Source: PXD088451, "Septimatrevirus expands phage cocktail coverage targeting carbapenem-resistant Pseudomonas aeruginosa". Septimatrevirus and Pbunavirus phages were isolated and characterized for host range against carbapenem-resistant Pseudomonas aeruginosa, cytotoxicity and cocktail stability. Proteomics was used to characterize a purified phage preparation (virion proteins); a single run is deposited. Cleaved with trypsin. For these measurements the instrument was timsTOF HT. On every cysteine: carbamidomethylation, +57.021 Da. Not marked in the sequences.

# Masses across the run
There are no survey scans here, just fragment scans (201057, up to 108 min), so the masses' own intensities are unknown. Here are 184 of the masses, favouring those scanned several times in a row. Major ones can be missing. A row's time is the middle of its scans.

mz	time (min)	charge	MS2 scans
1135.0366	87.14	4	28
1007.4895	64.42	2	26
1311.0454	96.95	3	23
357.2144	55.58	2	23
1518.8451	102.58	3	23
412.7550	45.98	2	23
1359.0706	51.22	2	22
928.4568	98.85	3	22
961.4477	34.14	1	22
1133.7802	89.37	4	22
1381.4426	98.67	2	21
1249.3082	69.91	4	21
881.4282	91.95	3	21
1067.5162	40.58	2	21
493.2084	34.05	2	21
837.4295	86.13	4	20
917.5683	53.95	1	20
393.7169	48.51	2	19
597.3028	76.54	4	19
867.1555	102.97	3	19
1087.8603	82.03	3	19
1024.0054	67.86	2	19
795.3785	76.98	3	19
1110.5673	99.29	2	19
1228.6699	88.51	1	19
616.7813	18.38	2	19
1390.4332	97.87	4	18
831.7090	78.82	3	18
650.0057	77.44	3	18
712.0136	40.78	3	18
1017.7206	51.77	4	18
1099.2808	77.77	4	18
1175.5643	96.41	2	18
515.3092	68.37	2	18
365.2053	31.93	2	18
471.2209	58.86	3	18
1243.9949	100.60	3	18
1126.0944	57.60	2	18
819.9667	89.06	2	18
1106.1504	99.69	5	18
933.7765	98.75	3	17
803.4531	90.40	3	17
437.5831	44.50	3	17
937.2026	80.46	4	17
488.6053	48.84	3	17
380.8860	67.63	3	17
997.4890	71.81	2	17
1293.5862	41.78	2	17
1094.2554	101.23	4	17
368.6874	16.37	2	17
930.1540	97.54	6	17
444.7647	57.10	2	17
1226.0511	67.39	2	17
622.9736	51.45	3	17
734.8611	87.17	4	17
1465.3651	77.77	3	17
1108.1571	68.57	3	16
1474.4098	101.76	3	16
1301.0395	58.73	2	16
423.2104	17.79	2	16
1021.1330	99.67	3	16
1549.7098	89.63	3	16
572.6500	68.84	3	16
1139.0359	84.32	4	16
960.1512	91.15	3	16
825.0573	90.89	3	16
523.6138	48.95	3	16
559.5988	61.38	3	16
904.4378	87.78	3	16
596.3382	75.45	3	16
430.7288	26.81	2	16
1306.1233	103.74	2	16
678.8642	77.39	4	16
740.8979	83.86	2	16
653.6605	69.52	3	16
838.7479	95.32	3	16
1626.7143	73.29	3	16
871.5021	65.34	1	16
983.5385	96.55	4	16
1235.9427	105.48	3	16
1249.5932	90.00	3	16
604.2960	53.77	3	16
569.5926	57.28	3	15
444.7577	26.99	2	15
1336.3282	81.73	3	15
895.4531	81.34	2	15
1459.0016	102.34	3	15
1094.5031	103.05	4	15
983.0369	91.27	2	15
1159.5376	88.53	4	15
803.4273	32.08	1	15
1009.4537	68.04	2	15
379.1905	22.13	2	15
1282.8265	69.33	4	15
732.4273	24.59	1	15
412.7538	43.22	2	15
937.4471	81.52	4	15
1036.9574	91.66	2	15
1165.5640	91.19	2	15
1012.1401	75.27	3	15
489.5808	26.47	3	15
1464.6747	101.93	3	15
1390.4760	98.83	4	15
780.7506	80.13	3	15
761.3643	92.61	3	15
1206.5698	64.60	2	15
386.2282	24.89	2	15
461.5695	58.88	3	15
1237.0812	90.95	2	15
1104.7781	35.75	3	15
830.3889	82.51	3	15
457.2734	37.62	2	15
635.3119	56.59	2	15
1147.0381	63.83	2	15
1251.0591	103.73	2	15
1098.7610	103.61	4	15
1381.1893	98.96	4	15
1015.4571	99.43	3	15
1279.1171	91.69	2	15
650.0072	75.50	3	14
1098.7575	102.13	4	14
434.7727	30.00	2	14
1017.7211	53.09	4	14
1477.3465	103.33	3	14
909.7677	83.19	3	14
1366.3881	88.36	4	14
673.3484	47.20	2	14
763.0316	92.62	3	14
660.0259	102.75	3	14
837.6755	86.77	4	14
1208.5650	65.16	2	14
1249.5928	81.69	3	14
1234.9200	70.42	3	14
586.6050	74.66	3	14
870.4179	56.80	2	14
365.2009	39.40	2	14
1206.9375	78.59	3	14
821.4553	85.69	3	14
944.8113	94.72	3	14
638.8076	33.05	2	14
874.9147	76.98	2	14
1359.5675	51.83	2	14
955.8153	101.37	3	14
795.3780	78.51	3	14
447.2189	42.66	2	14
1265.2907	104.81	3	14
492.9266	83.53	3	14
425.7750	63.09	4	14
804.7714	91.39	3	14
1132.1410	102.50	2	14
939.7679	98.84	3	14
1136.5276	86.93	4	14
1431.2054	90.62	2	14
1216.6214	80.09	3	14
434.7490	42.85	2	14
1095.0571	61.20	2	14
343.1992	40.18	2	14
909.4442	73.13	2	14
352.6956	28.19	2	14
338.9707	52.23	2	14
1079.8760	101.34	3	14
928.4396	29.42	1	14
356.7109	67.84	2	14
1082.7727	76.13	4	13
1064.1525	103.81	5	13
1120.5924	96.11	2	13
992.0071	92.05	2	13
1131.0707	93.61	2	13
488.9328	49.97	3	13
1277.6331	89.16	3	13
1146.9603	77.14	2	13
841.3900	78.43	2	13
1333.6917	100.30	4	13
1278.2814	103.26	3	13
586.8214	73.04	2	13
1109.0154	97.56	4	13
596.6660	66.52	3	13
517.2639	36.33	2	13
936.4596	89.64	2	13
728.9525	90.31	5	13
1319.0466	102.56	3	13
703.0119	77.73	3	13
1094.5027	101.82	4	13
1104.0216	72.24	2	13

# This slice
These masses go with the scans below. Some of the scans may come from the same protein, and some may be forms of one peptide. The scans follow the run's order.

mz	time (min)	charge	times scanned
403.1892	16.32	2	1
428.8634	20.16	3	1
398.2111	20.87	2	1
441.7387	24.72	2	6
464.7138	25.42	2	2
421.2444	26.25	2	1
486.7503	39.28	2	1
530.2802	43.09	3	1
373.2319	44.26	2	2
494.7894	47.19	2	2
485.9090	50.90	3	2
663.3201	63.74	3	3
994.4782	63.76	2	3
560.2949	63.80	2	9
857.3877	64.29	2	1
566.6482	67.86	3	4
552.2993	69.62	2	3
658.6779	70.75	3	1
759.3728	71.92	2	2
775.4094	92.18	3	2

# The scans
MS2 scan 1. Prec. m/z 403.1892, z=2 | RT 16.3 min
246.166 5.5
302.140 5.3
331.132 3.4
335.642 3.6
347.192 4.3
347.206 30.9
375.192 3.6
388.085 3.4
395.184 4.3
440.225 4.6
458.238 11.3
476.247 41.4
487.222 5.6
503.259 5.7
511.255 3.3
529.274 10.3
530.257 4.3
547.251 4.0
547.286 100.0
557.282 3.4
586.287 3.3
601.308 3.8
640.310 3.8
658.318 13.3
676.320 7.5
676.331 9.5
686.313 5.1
Top hit: EEAETAR
Assignment confidence: highly likely
Interpreted peaks:
m/z 302.14: a3
m/z 347.21: y3
m/z 458.24: y4-18
m/z 476.25: y4
m/z 529.27: y5-18
m/z 530.26: y5-17
m/z 547.29: y5
m/z 658.32: y6-18
m/z 676.33: y6

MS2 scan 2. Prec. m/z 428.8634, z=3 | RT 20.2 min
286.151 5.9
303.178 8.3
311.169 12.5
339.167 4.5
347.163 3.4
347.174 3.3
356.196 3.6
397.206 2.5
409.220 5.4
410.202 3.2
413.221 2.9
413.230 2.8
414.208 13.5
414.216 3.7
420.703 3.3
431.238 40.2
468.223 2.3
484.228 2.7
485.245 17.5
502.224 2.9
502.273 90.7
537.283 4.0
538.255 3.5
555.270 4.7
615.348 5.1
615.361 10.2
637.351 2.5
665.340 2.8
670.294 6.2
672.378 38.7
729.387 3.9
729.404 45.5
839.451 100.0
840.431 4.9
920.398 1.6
Top hit: HVGASYDAHGDR
Assignment confidence: more likely than not
Interpreted peaks:
m/z 347.16: y3
m/z 484.23: y4
m/z 555.27: y5
m/z 670.29: y6
m/z 920.40: y8
Probable co-eluting peptide: QGGLAQQR/2 at m/z 429.23, with y2 303.18, b4 356.20, y3 431.24, y4 502.27, y5 615.36, y6 672.38, y7 729.40

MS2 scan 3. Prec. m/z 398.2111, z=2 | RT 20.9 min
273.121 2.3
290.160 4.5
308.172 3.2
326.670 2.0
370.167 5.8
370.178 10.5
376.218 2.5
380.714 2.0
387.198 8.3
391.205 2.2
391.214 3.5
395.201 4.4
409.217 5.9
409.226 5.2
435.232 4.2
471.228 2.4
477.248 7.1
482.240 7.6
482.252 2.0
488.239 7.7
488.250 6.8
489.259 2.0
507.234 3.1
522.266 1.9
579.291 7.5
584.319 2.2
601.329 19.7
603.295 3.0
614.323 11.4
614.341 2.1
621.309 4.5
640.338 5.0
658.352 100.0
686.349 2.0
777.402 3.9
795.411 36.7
Top hit: HGITPDR
Assignment confidence: almost certain
Interpreted peaks:
m/z 273.12: y2-17
m/z 290.16: b3-18
m/z 308.17: b3
m/z 370.17: y3-17
m/z 387.20: y3
m/z 391.21: b4-18
m/z 409.22: b4
m/z 488.25: y4
m/z 601.33: y5
m/z 603.30: b6-18
m/z 640.34: y6-18
m/z 658.35: y6
m/z 795.41: prec

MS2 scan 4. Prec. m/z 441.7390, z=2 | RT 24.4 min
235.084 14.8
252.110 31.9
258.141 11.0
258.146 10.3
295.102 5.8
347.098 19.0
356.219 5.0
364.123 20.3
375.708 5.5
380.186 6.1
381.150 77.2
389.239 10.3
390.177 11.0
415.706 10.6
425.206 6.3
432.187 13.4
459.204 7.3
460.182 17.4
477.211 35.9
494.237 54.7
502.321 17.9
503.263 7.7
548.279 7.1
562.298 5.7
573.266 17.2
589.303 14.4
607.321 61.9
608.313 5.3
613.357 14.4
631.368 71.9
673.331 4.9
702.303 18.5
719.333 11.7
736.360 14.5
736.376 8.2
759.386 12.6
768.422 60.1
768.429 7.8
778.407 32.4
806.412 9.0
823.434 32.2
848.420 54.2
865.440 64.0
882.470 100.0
Top hit: NHEILEK
Assignment confidence: almost certain
Interpreted peaks:
m/z 235.08: b2-17
m/z 252.11: b2
m/z 258.15: y2-18
m/z 356.22: int EIL
m/z 364.12: b3-17
m/z 375.71: y6-18^2
m/z 381.15: b3
m/z 389.24: y3
m/z 477.21: b4-17
m/z 494.24: b4
m/z 502.32: y4
m/z 589.30: b5-18
m/z 607.32: b5
m/z 613.36: y5-18
m/z 631.37: y5
m/z 719.33: b6-17
m/z 736.36: b6
m/z 768.42: y6
m/z 882.47: prec

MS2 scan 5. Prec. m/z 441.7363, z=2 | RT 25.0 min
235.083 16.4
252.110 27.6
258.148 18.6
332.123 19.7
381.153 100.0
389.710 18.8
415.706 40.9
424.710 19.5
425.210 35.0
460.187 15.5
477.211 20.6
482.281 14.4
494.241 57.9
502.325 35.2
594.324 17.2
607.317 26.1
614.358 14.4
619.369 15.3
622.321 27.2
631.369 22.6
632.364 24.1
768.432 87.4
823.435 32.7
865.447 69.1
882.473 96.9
Same precursor as scan 4. Shared peaks include that scan's b2, b3, b4, b5, y4, y5 and y6.
Top hit: NHEILEK
Assignment confidence: almost certain
Interpreted peaks:
m/z 235.08: b2-17
m/z 252.11: b2
m/z 258.15: y2-18
m/z 381.15: b3
m/z 477.21: b4-17
m/z 494.24: b4
m/z 502.33: y4
m/z 607.32: b5
m/z 631.37: y5
m/z 768.43: y6
m/z 882.47: prec

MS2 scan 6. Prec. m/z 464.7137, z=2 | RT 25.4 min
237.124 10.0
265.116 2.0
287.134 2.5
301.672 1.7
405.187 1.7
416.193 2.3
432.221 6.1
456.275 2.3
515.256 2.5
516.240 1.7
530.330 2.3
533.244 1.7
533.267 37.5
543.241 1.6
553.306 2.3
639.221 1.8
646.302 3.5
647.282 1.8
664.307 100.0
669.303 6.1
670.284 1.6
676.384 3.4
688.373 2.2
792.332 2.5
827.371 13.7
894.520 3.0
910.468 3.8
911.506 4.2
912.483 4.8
Top hit: TYMTQER
Assignment confidence: almost certain
Interpreted peaks:
m/z 237.12: a2
m/z 265.12: b2
m/z 287.13: y2-17
m/z 405.19: y6-18^2
m/z 432.22: y3
m/z 515.26: y4-18
m/z 516.24: y4-17
m/z 533.27: y4
m/z 646.30: y5-18
m/z 647.28: y5-17
m/z 664.31: y5
m/z 827.37: y6

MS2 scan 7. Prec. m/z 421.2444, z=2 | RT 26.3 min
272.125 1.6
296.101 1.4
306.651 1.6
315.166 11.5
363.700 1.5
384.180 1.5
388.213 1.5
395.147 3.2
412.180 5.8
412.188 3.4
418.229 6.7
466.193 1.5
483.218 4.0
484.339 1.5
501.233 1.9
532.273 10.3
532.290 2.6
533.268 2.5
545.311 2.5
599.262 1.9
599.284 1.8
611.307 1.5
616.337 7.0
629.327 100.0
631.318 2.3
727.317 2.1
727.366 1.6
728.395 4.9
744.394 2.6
Top hit: IVPNAEAK
Assignment confidence: highly likely
Interpreted peaks:
m/z 272.13: int AEA
m/z 306.65: y6-17^2
m/z 315.17: y6^2
m/z 418.23: y4
m/z 483.22: int PNAEA
m/z 532.27: y5
m/z 629.33: y6
m/z 728.40: y7

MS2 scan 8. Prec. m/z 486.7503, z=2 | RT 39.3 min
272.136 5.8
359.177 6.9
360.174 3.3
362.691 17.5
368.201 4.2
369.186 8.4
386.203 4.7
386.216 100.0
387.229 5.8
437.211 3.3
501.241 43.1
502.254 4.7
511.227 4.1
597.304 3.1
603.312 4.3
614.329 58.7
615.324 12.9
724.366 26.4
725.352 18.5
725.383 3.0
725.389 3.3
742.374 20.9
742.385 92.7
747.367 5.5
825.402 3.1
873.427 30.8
Top hit: VMQLDPNR
Assignment confidence: almost certain
Interpreted peaks:
m/z 272.14: y2-17
m/z 359.18: b3
m/z 362.69: y6-18^2
m/z 369.19: y3-17
m/z 386.22: y3
m/z 437.21: y7^2
m/z 501.24: y4
m/z 597.30: y5-17
m/z 614.33: y5
m/z 724.37: y6-18
m/z 725.35: y6-17
m/z 742.39: y6
m/z 873.43: y7

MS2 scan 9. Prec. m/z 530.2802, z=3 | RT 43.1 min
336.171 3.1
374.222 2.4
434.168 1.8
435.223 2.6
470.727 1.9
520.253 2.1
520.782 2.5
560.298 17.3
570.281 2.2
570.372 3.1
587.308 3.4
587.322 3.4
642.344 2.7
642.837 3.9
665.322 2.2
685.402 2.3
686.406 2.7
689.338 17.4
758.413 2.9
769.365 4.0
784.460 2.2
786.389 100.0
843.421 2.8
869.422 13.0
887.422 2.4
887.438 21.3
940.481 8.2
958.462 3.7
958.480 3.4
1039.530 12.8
Top hit: unidentified
A peptide near this m/z would explain some peaks: VATPEWQAR/2 at m/z 529.28, with y4 560.30, y5 689.34, y6 786.39, y7 887.44, y8 958.48

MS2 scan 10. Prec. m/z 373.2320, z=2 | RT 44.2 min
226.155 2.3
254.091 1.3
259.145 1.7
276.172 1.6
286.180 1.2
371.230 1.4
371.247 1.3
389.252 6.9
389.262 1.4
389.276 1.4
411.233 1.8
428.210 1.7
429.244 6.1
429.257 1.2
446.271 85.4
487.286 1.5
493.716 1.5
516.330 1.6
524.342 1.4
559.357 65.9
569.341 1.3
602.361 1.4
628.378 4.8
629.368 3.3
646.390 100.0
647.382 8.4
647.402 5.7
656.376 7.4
Top hit: VSIGLTR
Assignment confidence: almost certain
Interpreted peaks:
m/z 371.23: int SIGL
m/z 389.25: y3
m/z 429.24: y4-17
m/z 446.27: y4
m/z 559.36: y5
m/z 628.38: y6-18
m/z 629.37: y6-17
m/z 646.39: y6

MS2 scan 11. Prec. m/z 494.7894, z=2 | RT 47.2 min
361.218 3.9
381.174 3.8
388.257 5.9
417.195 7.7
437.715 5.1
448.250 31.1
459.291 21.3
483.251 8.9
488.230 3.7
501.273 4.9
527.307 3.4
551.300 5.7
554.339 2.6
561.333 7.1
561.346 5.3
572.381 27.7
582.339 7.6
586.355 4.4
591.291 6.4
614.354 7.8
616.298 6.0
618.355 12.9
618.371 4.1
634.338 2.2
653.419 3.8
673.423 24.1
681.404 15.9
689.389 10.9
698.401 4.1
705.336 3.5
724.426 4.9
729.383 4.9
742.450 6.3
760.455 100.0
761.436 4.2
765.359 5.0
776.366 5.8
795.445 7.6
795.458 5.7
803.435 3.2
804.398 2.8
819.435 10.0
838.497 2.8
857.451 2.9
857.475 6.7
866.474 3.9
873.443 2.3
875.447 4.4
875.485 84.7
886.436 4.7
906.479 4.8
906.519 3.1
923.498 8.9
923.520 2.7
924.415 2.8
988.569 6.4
Top hit: IDSTLAQIK
Assignment confidence: almost certain
Interpreted peaks:
m/z 388.26: y3
m/z 417.20: b4
m/z 459.29: y4
m/z 572.38: y5
m/z 673.42: y6
m/z 729.38: b7
m/z 742.45: y7-18
m/z 760.46: y7
m/z 857.48: y8-18
m/z 875.49: y8
m/z 988.57: prec

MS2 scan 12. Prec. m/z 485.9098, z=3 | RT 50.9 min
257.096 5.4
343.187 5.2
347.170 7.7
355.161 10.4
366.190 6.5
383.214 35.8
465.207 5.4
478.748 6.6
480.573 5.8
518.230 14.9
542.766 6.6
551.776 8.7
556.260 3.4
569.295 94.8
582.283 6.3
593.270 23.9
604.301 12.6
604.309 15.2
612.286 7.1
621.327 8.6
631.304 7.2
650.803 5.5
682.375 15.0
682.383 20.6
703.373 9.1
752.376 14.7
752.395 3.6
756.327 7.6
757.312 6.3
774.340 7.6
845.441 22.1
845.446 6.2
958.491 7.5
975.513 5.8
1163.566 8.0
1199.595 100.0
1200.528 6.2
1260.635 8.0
Top hit: QQPEQYLWAHR
Assignment confidence: almost certain
Interpreted peaks:
m/z 355.16: int QPE
m/z 366.19: y3-17
m/z 383.21: y3
m/z 465.21: b4-18
m/z 542.77: y8-18^2
m/z 551.78: y8^2
m/z 569.30: y4
m/z 593.27: b5-18
m/z 631.30: int PEQYL
m/z 682.38: y5
m/z 756.33: b6-18
m/z 757.31: b6-17
m/z 774.34: b6
m/z 845.44: y6
m/z 1199.60: y9

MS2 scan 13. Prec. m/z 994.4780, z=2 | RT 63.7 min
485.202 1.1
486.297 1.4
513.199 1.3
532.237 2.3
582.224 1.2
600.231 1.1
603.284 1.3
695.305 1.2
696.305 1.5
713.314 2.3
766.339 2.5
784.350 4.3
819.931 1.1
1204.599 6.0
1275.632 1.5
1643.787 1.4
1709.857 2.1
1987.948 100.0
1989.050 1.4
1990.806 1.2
Top hit: YDAYSIAPYSYAHPELK
Assignment confidence: highly likely
Interpreted peaks:
m/z 485.20: a4
m/z 486.30: y4
m/z 513.20: b4
m/z 582.22: b5-18
m/z 600.23: b5
m/z 695.31: b6-18
m/z 713.31: b6
m/z 766.34: b7-18
m/z 784.35: b7
m/z 1204.60: y10
m/z 1275.63: y11
m/z 1709.86: y15
m/z 1987.95: prec

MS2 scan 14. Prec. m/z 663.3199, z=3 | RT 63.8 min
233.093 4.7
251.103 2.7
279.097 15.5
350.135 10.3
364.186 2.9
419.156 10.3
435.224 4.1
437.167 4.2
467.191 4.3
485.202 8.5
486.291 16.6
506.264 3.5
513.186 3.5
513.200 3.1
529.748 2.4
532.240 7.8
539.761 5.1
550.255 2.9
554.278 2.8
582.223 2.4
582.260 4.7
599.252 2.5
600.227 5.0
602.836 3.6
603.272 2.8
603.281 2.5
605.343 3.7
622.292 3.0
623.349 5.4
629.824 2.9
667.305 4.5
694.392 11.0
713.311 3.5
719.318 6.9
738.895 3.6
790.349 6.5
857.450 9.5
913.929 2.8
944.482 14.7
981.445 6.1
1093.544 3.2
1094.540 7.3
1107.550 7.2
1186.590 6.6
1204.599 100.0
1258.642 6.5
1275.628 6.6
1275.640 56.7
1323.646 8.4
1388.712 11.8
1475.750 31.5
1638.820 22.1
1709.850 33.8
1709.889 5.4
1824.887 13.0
Same neutral mass as scan 13, at another charge and at about the same time. The peaks in common include scan 13's b4, b5, b6, y4, y10, y11 and y15.
Top hit: YDAYSIAPYSYAHPELK
Assignment confidence: almost certain
Interpreted peaks:
m/z 251.10: a2
m/z 279.10: b2
m/z 350.14: b3
m/z 364.19: int YSI
m/z 435.22: int AYSI
m/z 437.17: int DAYS
m/z 485.20: a4
m/z 486.29: y4
m/z 513.20: b4
m/z 554.28: y9^2
m/z 582.22: b5-18
m/z 600.23: b5
m/z 605.34: y5-18
m/z 623.35: y5
m/z 694.39: y6
m/z 713.31: b6
m/z 719.32: int PYSYAH
m/z 857.45: y7
m/z 944.48: y8
m/z 1107.55: y9
m/z 1186.59: y10-18
m/z 1204.60: y10
m/z 1275.64: y11
m/z 1388.71: y12
m/z 1475.75: y13
m/z 1638.82: y14
m/z 1709.85: y15
m/z 1824.89: y16

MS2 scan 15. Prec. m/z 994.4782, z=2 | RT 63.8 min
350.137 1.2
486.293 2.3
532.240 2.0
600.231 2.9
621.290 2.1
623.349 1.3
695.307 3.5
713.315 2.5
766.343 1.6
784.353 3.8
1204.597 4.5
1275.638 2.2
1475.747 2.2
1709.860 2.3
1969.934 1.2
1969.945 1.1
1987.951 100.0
The same precursor as scan 13 and at about the same time. The peaks in common include that scan's b5, b6, b7, y4, y10, y11 and y15.
Top hit: YDAYSIAPYSYAHPELK
Assignment confidence: almost certain
Interpreted peaks:
m/z 350.14: b3
m/z 486.29: y4
m/z 600.23: b5
m/z 623.35: y5
m/z 695.31: b6-18
m/z 713.32: b6
m/z 766.34: b7-18
m/z 784.35: b7
m/z 1204.60: y10
m/z 1275.64: y11
m/z 1475.75: y13
m/z 1709.86: y15
m/z 1987.95: prec

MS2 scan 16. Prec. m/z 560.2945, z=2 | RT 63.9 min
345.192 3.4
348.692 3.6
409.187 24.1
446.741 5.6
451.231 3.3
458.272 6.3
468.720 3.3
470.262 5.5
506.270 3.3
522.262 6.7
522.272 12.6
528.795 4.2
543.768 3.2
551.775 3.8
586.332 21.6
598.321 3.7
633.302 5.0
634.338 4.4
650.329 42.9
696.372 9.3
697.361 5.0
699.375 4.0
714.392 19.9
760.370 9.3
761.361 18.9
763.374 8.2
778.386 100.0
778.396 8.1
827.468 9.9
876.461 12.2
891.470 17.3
Top hit: DLIQQLSM(ox)R
Assignment confidence: almost certain
Interpreted peaks:
m/z 409.19: y3
m/z 458.27: y4-64
m/z 470.26: b4
m/z 522.27: y4
m/z 551.78: prec-17^2
m/z 586.33: y5-64
m/z 598.32: b5
m/z 633.30: y5-17
m/z 650.33: y5
m/z 714.39: y6-64
m/z 760.37: y6-18
m/z 761.36: y6-17
m/z 778.39: y6
m/z 827.47: y7-64
m/z 891.47: y7

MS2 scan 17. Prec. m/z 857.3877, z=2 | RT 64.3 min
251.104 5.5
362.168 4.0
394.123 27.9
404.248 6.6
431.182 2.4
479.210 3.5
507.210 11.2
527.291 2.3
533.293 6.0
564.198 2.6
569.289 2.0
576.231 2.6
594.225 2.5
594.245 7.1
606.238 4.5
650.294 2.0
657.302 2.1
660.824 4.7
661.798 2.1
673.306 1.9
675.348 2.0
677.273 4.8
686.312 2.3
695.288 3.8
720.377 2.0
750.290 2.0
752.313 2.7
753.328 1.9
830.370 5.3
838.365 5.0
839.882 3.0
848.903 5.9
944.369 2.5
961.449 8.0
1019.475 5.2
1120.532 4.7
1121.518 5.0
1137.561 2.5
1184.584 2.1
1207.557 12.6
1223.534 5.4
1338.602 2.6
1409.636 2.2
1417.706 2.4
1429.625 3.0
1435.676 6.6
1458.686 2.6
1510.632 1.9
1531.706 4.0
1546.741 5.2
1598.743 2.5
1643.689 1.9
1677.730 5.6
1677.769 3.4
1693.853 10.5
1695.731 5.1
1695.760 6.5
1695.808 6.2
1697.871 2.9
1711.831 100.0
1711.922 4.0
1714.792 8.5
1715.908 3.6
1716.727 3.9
Top hit: DYDLSTGDQWELGSK
Assignment confidence: almost certain
Interpreted peaks:
m/z 251.10: a2
m/z 394.12: b3
m/z 404.25: y4
m/z 479.21: a4
m/z 507.21: b4
m/z 533.29: y5
m/z 576.23: b5-18
m/z 594.25: b5
m/z 660.82: y12^2
m/z 677.27: b6-18
m/z 695.29: b6
m/z 752.31: b7
m/z 1019.48: y9
m/z 1120.53: y10
m/z 1207.56: y11
m/z 1435.68: y13
m/z 1598.74: y14

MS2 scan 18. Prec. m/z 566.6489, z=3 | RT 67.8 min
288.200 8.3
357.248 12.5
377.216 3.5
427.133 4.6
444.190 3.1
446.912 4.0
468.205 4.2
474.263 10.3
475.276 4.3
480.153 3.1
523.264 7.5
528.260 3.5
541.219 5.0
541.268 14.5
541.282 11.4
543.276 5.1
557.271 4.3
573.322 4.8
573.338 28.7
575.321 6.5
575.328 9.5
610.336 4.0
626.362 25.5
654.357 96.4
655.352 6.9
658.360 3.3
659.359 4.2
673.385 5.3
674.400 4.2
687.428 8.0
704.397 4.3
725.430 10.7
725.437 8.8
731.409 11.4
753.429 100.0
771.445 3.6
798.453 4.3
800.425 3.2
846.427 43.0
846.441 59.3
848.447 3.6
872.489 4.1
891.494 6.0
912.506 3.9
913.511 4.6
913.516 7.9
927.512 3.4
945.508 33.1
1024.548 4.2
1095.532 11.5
Top hit: DRPATLVVN(deam)GVSMPLK
Assignment confidence: almost certain
Interpreted peaks:
m/z 357.25: y3
m/z 377.22: b7^2
m/z 523.26: b5-18
m/z 541.27: b5
m/z 575.32: y5
m/z 626.36: a6
m/z 654.36: b6
m/z 674.40: y6
m/z 725.43: a7
m/z 731.41: y7
m/z 753.43: b7
m/z 846.44: y8
m/z 927.51: y9-18
m/z 945.51: y9
m/z 1024.55: b10

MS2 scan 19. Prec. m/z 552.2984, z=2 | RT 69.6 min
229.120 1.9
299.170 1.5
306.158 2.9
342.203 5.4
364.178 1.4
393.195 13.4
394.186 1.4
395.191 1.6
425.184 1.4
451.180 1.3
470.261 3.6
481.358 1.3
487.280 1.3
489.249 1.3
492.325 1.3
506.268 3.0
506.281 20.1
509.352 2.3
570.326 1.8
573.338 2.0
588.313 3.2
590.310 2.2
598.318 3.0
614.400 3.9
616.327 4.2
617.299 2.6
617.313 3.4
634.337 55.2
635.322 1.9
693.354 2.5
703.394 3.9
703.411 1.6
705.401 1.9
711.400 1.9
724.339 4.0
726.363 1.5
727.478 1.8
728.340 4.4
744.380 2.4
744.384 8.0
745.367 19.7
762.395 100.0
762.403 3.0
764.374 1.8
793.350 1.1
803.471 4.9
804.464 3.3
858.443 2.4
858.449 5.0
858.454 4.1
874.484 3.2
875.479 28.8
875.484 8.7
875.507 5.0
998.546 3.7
Compared with scan 16, the neutral mass is about 15.99 Da lighter. Shared peaks include scan 16's b4 and b5. Shifted by that mass: scan 16's y3 to 393.20, y4 to 506.28, y5 to 634.34, y6 to 762.40, y7 to 875.48.
Top hit: DLIQQLSMR
Assignment confidence: almost certain
Interpreted peaks:
m/z 229.12: b2
m/z 306.16: y2
m/z 342.20: b3
m/z 393.20: y3
m/z 470.26: b4
m/z 489.25: y4-17
m/z 506.28: y4
m/z 570.33: a5
m/z 598.32: b5
m/z 616.33: y5-18
m/z 617.31: y5-17
m/z 634.34: y5
m/z 711.40: b6
m/z 744.38: y6-18
m/z 745.37: y6-17
m/z 762.40: y6
m/z 858.45: y7-17
m/z 875.48: y7

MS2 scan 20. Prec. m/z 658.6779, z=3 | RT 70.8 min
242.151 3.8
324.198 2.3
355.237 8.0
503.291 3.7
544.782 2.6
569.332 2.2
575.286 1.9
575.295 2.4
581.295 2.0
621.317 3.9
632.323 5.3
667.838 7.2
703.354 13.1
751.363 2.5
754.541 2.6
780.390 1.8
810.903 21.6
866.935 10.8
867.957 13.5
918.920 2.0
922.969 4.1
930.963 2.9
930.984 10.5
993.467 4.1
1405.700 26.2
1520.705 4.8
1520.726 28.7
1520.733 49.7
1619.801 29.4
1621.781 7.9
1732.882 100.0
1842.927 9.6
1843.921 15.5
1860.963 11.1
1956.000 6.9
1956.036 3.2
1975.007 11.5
Top hit: IQIVDAANRPMFDLGSAR
Assignment confidence: almost certain
Interpreted peaks:
m/z 242.15: b2
m/z 355.24: b3
m/z 503.29: y5
m/z 569.33: b5
m/z 575.30: y10^2
m/z 632.32: y11^2
m/z 667.84: y12^2
m/z 703.35: y13^2
m/z 866.94: y16^2
m/z 930.96: y17^2
m/z 993.47: y9
m/z 1405.70: y13
m/z 1520.73: y14
m/z 1619.80: y15
m/z 1732.88: y16
m/z 1842.93: y17-18
m/z 1843.92: y17-17
m/z 1860.96: y17

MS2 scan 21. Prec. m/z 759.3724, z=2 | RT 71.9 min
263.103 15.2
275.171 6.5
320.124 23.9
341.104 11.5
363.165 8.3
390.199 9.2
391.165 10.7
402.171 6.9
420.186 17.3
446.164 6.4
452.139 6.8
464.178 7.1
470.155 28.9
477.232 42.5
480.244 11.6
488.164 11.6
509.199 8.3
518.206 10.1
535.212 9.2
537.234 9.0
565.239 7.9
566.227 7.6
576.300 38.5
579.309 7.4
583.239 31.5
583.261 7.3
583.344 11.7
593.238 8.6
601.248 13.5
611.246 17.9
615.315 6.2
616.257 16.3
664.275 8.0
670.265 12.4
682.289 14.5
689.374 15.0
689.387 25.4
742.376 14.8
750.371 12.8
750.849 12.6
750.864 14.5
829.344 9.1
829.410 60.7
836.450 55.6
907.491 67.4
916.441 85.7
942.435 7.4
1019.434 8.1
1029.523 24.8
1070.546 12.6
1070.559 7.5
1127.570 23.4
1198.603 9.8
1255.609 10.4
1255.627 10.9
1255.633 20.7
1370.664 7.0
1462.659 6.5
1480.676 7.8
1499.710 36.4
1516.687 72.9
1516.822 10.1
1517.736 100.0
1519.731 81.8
Top hit: FDGAGYAFLVSDAGK
Assignment confidence: almost certain
Interpreted peaks:
m/z 263.10: b2
m/z 275.17: y3
m/z 320.12: b3
m/z 363.17: a4
m/z 390.20: y4
m/z 391.17: b4
m/z 477.23: y5
m/z 576.30: y6
m/z 593.24: b6-18
m/z 611.25: b6
m/z 664.28: b7-18
m/z 682.29: b7
m/z 689.39: y7
m/z 750.37: prec-18^2
m/z 750.85: prec-17^2
m/z 829.34: b8
m/z 836.45: y8
m/z 907.49: y9
m/z 942.44: b9
m/z 1070.55: y10
m/z 1127.57: y11
m/z 1198.60: y12
m/z 1255.63: y13
m/z 1370.66: y14
m/z 1517.74: prec
Probable co-eluting peptide: EGGDELSSYVDAFK/2 at m/z 758.85, with y4 480.24, b5 488.16, y5 579.31, b6 601.25, y6 742.38, y7 829.41, y8 916.44, y9 1029.52

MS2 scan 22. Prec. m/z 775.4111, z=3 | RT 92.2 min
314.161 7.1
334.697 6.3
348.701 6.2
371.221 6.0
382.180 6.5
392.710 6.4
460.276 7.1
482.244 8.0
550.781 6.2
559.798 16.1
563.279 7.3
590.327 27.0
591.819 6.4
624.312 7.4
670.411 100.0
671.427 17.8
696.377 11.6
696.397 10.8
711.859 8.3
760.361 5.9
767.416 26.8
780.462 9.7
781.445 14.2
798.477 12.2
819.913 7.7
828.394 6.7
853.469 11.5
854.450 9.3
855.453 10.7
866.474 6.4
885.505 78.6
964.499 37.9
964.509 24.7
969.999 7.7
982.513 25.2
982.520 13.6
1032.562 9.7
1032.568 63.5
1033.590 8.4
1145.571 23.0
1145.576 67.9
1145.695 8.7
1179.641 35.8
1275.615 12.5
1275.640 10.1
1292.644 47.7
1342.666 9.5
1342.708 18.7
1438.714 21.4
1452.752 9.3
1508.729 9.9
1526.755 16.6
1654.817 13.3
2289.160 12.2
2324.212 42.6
Top hit: AIHGFGLASQYFFSQPLAELK
Assignment confidence: almost certain
Interpreted peaks:
m/z 348.70: b7^2
m/z 460.28: y4
m/z 590.33: y10^2
m/z 670.41: y6
m/z 696.38: b7
m/z 711.86: b13-17^2
m/z 767.42: b8
m/z 780.46: y7-18
m/z 781.45: y7-17
m/z 798.48: y7
m/z 854.45: b9
m/z 885.51: y8
m/z 964.50: b10-18
m/z 982.51: b10
m/z 1032.57: y9
m/z 1145.58: b11
m/z 1179.64: y10
m/z 1275.62: b12-17
m/z 1292.64: b12
m/z 1342.71: y11
m/z 1452.75: y12-18
m/z 1508.73: b14-18
m/z 1526.76: b14
m/z 1654.82: b15
m/z 2324.21: prec

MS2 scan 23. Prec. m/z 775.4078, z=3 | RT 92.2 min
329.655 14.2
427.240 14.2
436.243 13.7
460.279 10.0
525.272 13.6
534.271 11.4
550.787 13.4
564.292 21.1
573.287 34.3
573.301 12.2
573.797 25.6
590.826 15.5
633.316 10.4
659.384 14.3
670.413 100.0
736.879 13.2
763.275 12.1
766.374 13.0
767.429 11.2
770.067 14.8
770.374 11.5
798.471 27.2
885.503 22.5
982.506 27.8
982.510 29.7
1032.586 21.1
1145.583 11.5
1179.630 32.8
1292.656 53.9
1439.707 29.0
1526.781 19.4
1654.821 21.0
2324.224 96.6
Same precursor as scan 22 and at about the same time. The peaks in common include that scan's b12, b15, y4, y6, y7, y8, y9 and y10.
Top hit: AIHGFGLASQYFFSQPLAELK
Assignment confidence: highly likely
Interpreted peaks:
m/z 460.28: y4
m/z 564.29: b11-18^2
m/z 573.29: b11^2
m/z 670.41: y6
m/z 767.43: b8
m/z 798.47: y7
m/z 885.50: y8
m/z 982.51: b10
m/z 1032.59: y9
m/z 1145.58: b11
m/z 1179.63: y10
m/z 1292.66: b12
m/z 1439.71: b13
m/z 1654.82: b15

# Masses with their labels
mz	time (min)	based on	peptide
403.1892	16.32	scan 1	EEAETAR
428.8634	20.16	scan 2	HVGASYDAHGDR (uncertain)
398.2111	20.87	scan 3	HGITPDR
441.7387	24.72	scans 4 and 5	NHEILEK
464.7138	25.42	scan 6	TYMTQER
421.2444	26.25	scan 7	IVPNAEAK
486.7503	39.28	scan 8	VMQLDPNR
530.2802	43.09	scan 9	unlabelled
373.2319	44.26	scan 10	VSIGLTR
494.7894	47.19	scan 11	IDSTLAQIK
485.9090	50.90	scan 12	QQPEQYLWAHR
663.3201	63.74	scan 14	YDAYSIAPYSYAHPELK
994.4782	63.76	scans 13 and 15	YDAYSIAPYSYAHPELK
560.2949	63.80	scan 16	DLIQQLSM(ox)R
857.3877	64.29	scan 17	DYDLSTGDQWELGSK
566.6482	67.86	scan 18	DRPATLVVN(deam)GVSMPLK
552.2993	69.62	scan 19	DLIQQLSMR
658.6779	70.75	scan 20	IQIVDAANRPMFDLGSAR
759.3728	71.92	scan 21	FDGAGYAFLVSDAGK
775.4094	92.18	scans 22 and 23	AIHGFGLASQYFFSQPLAELK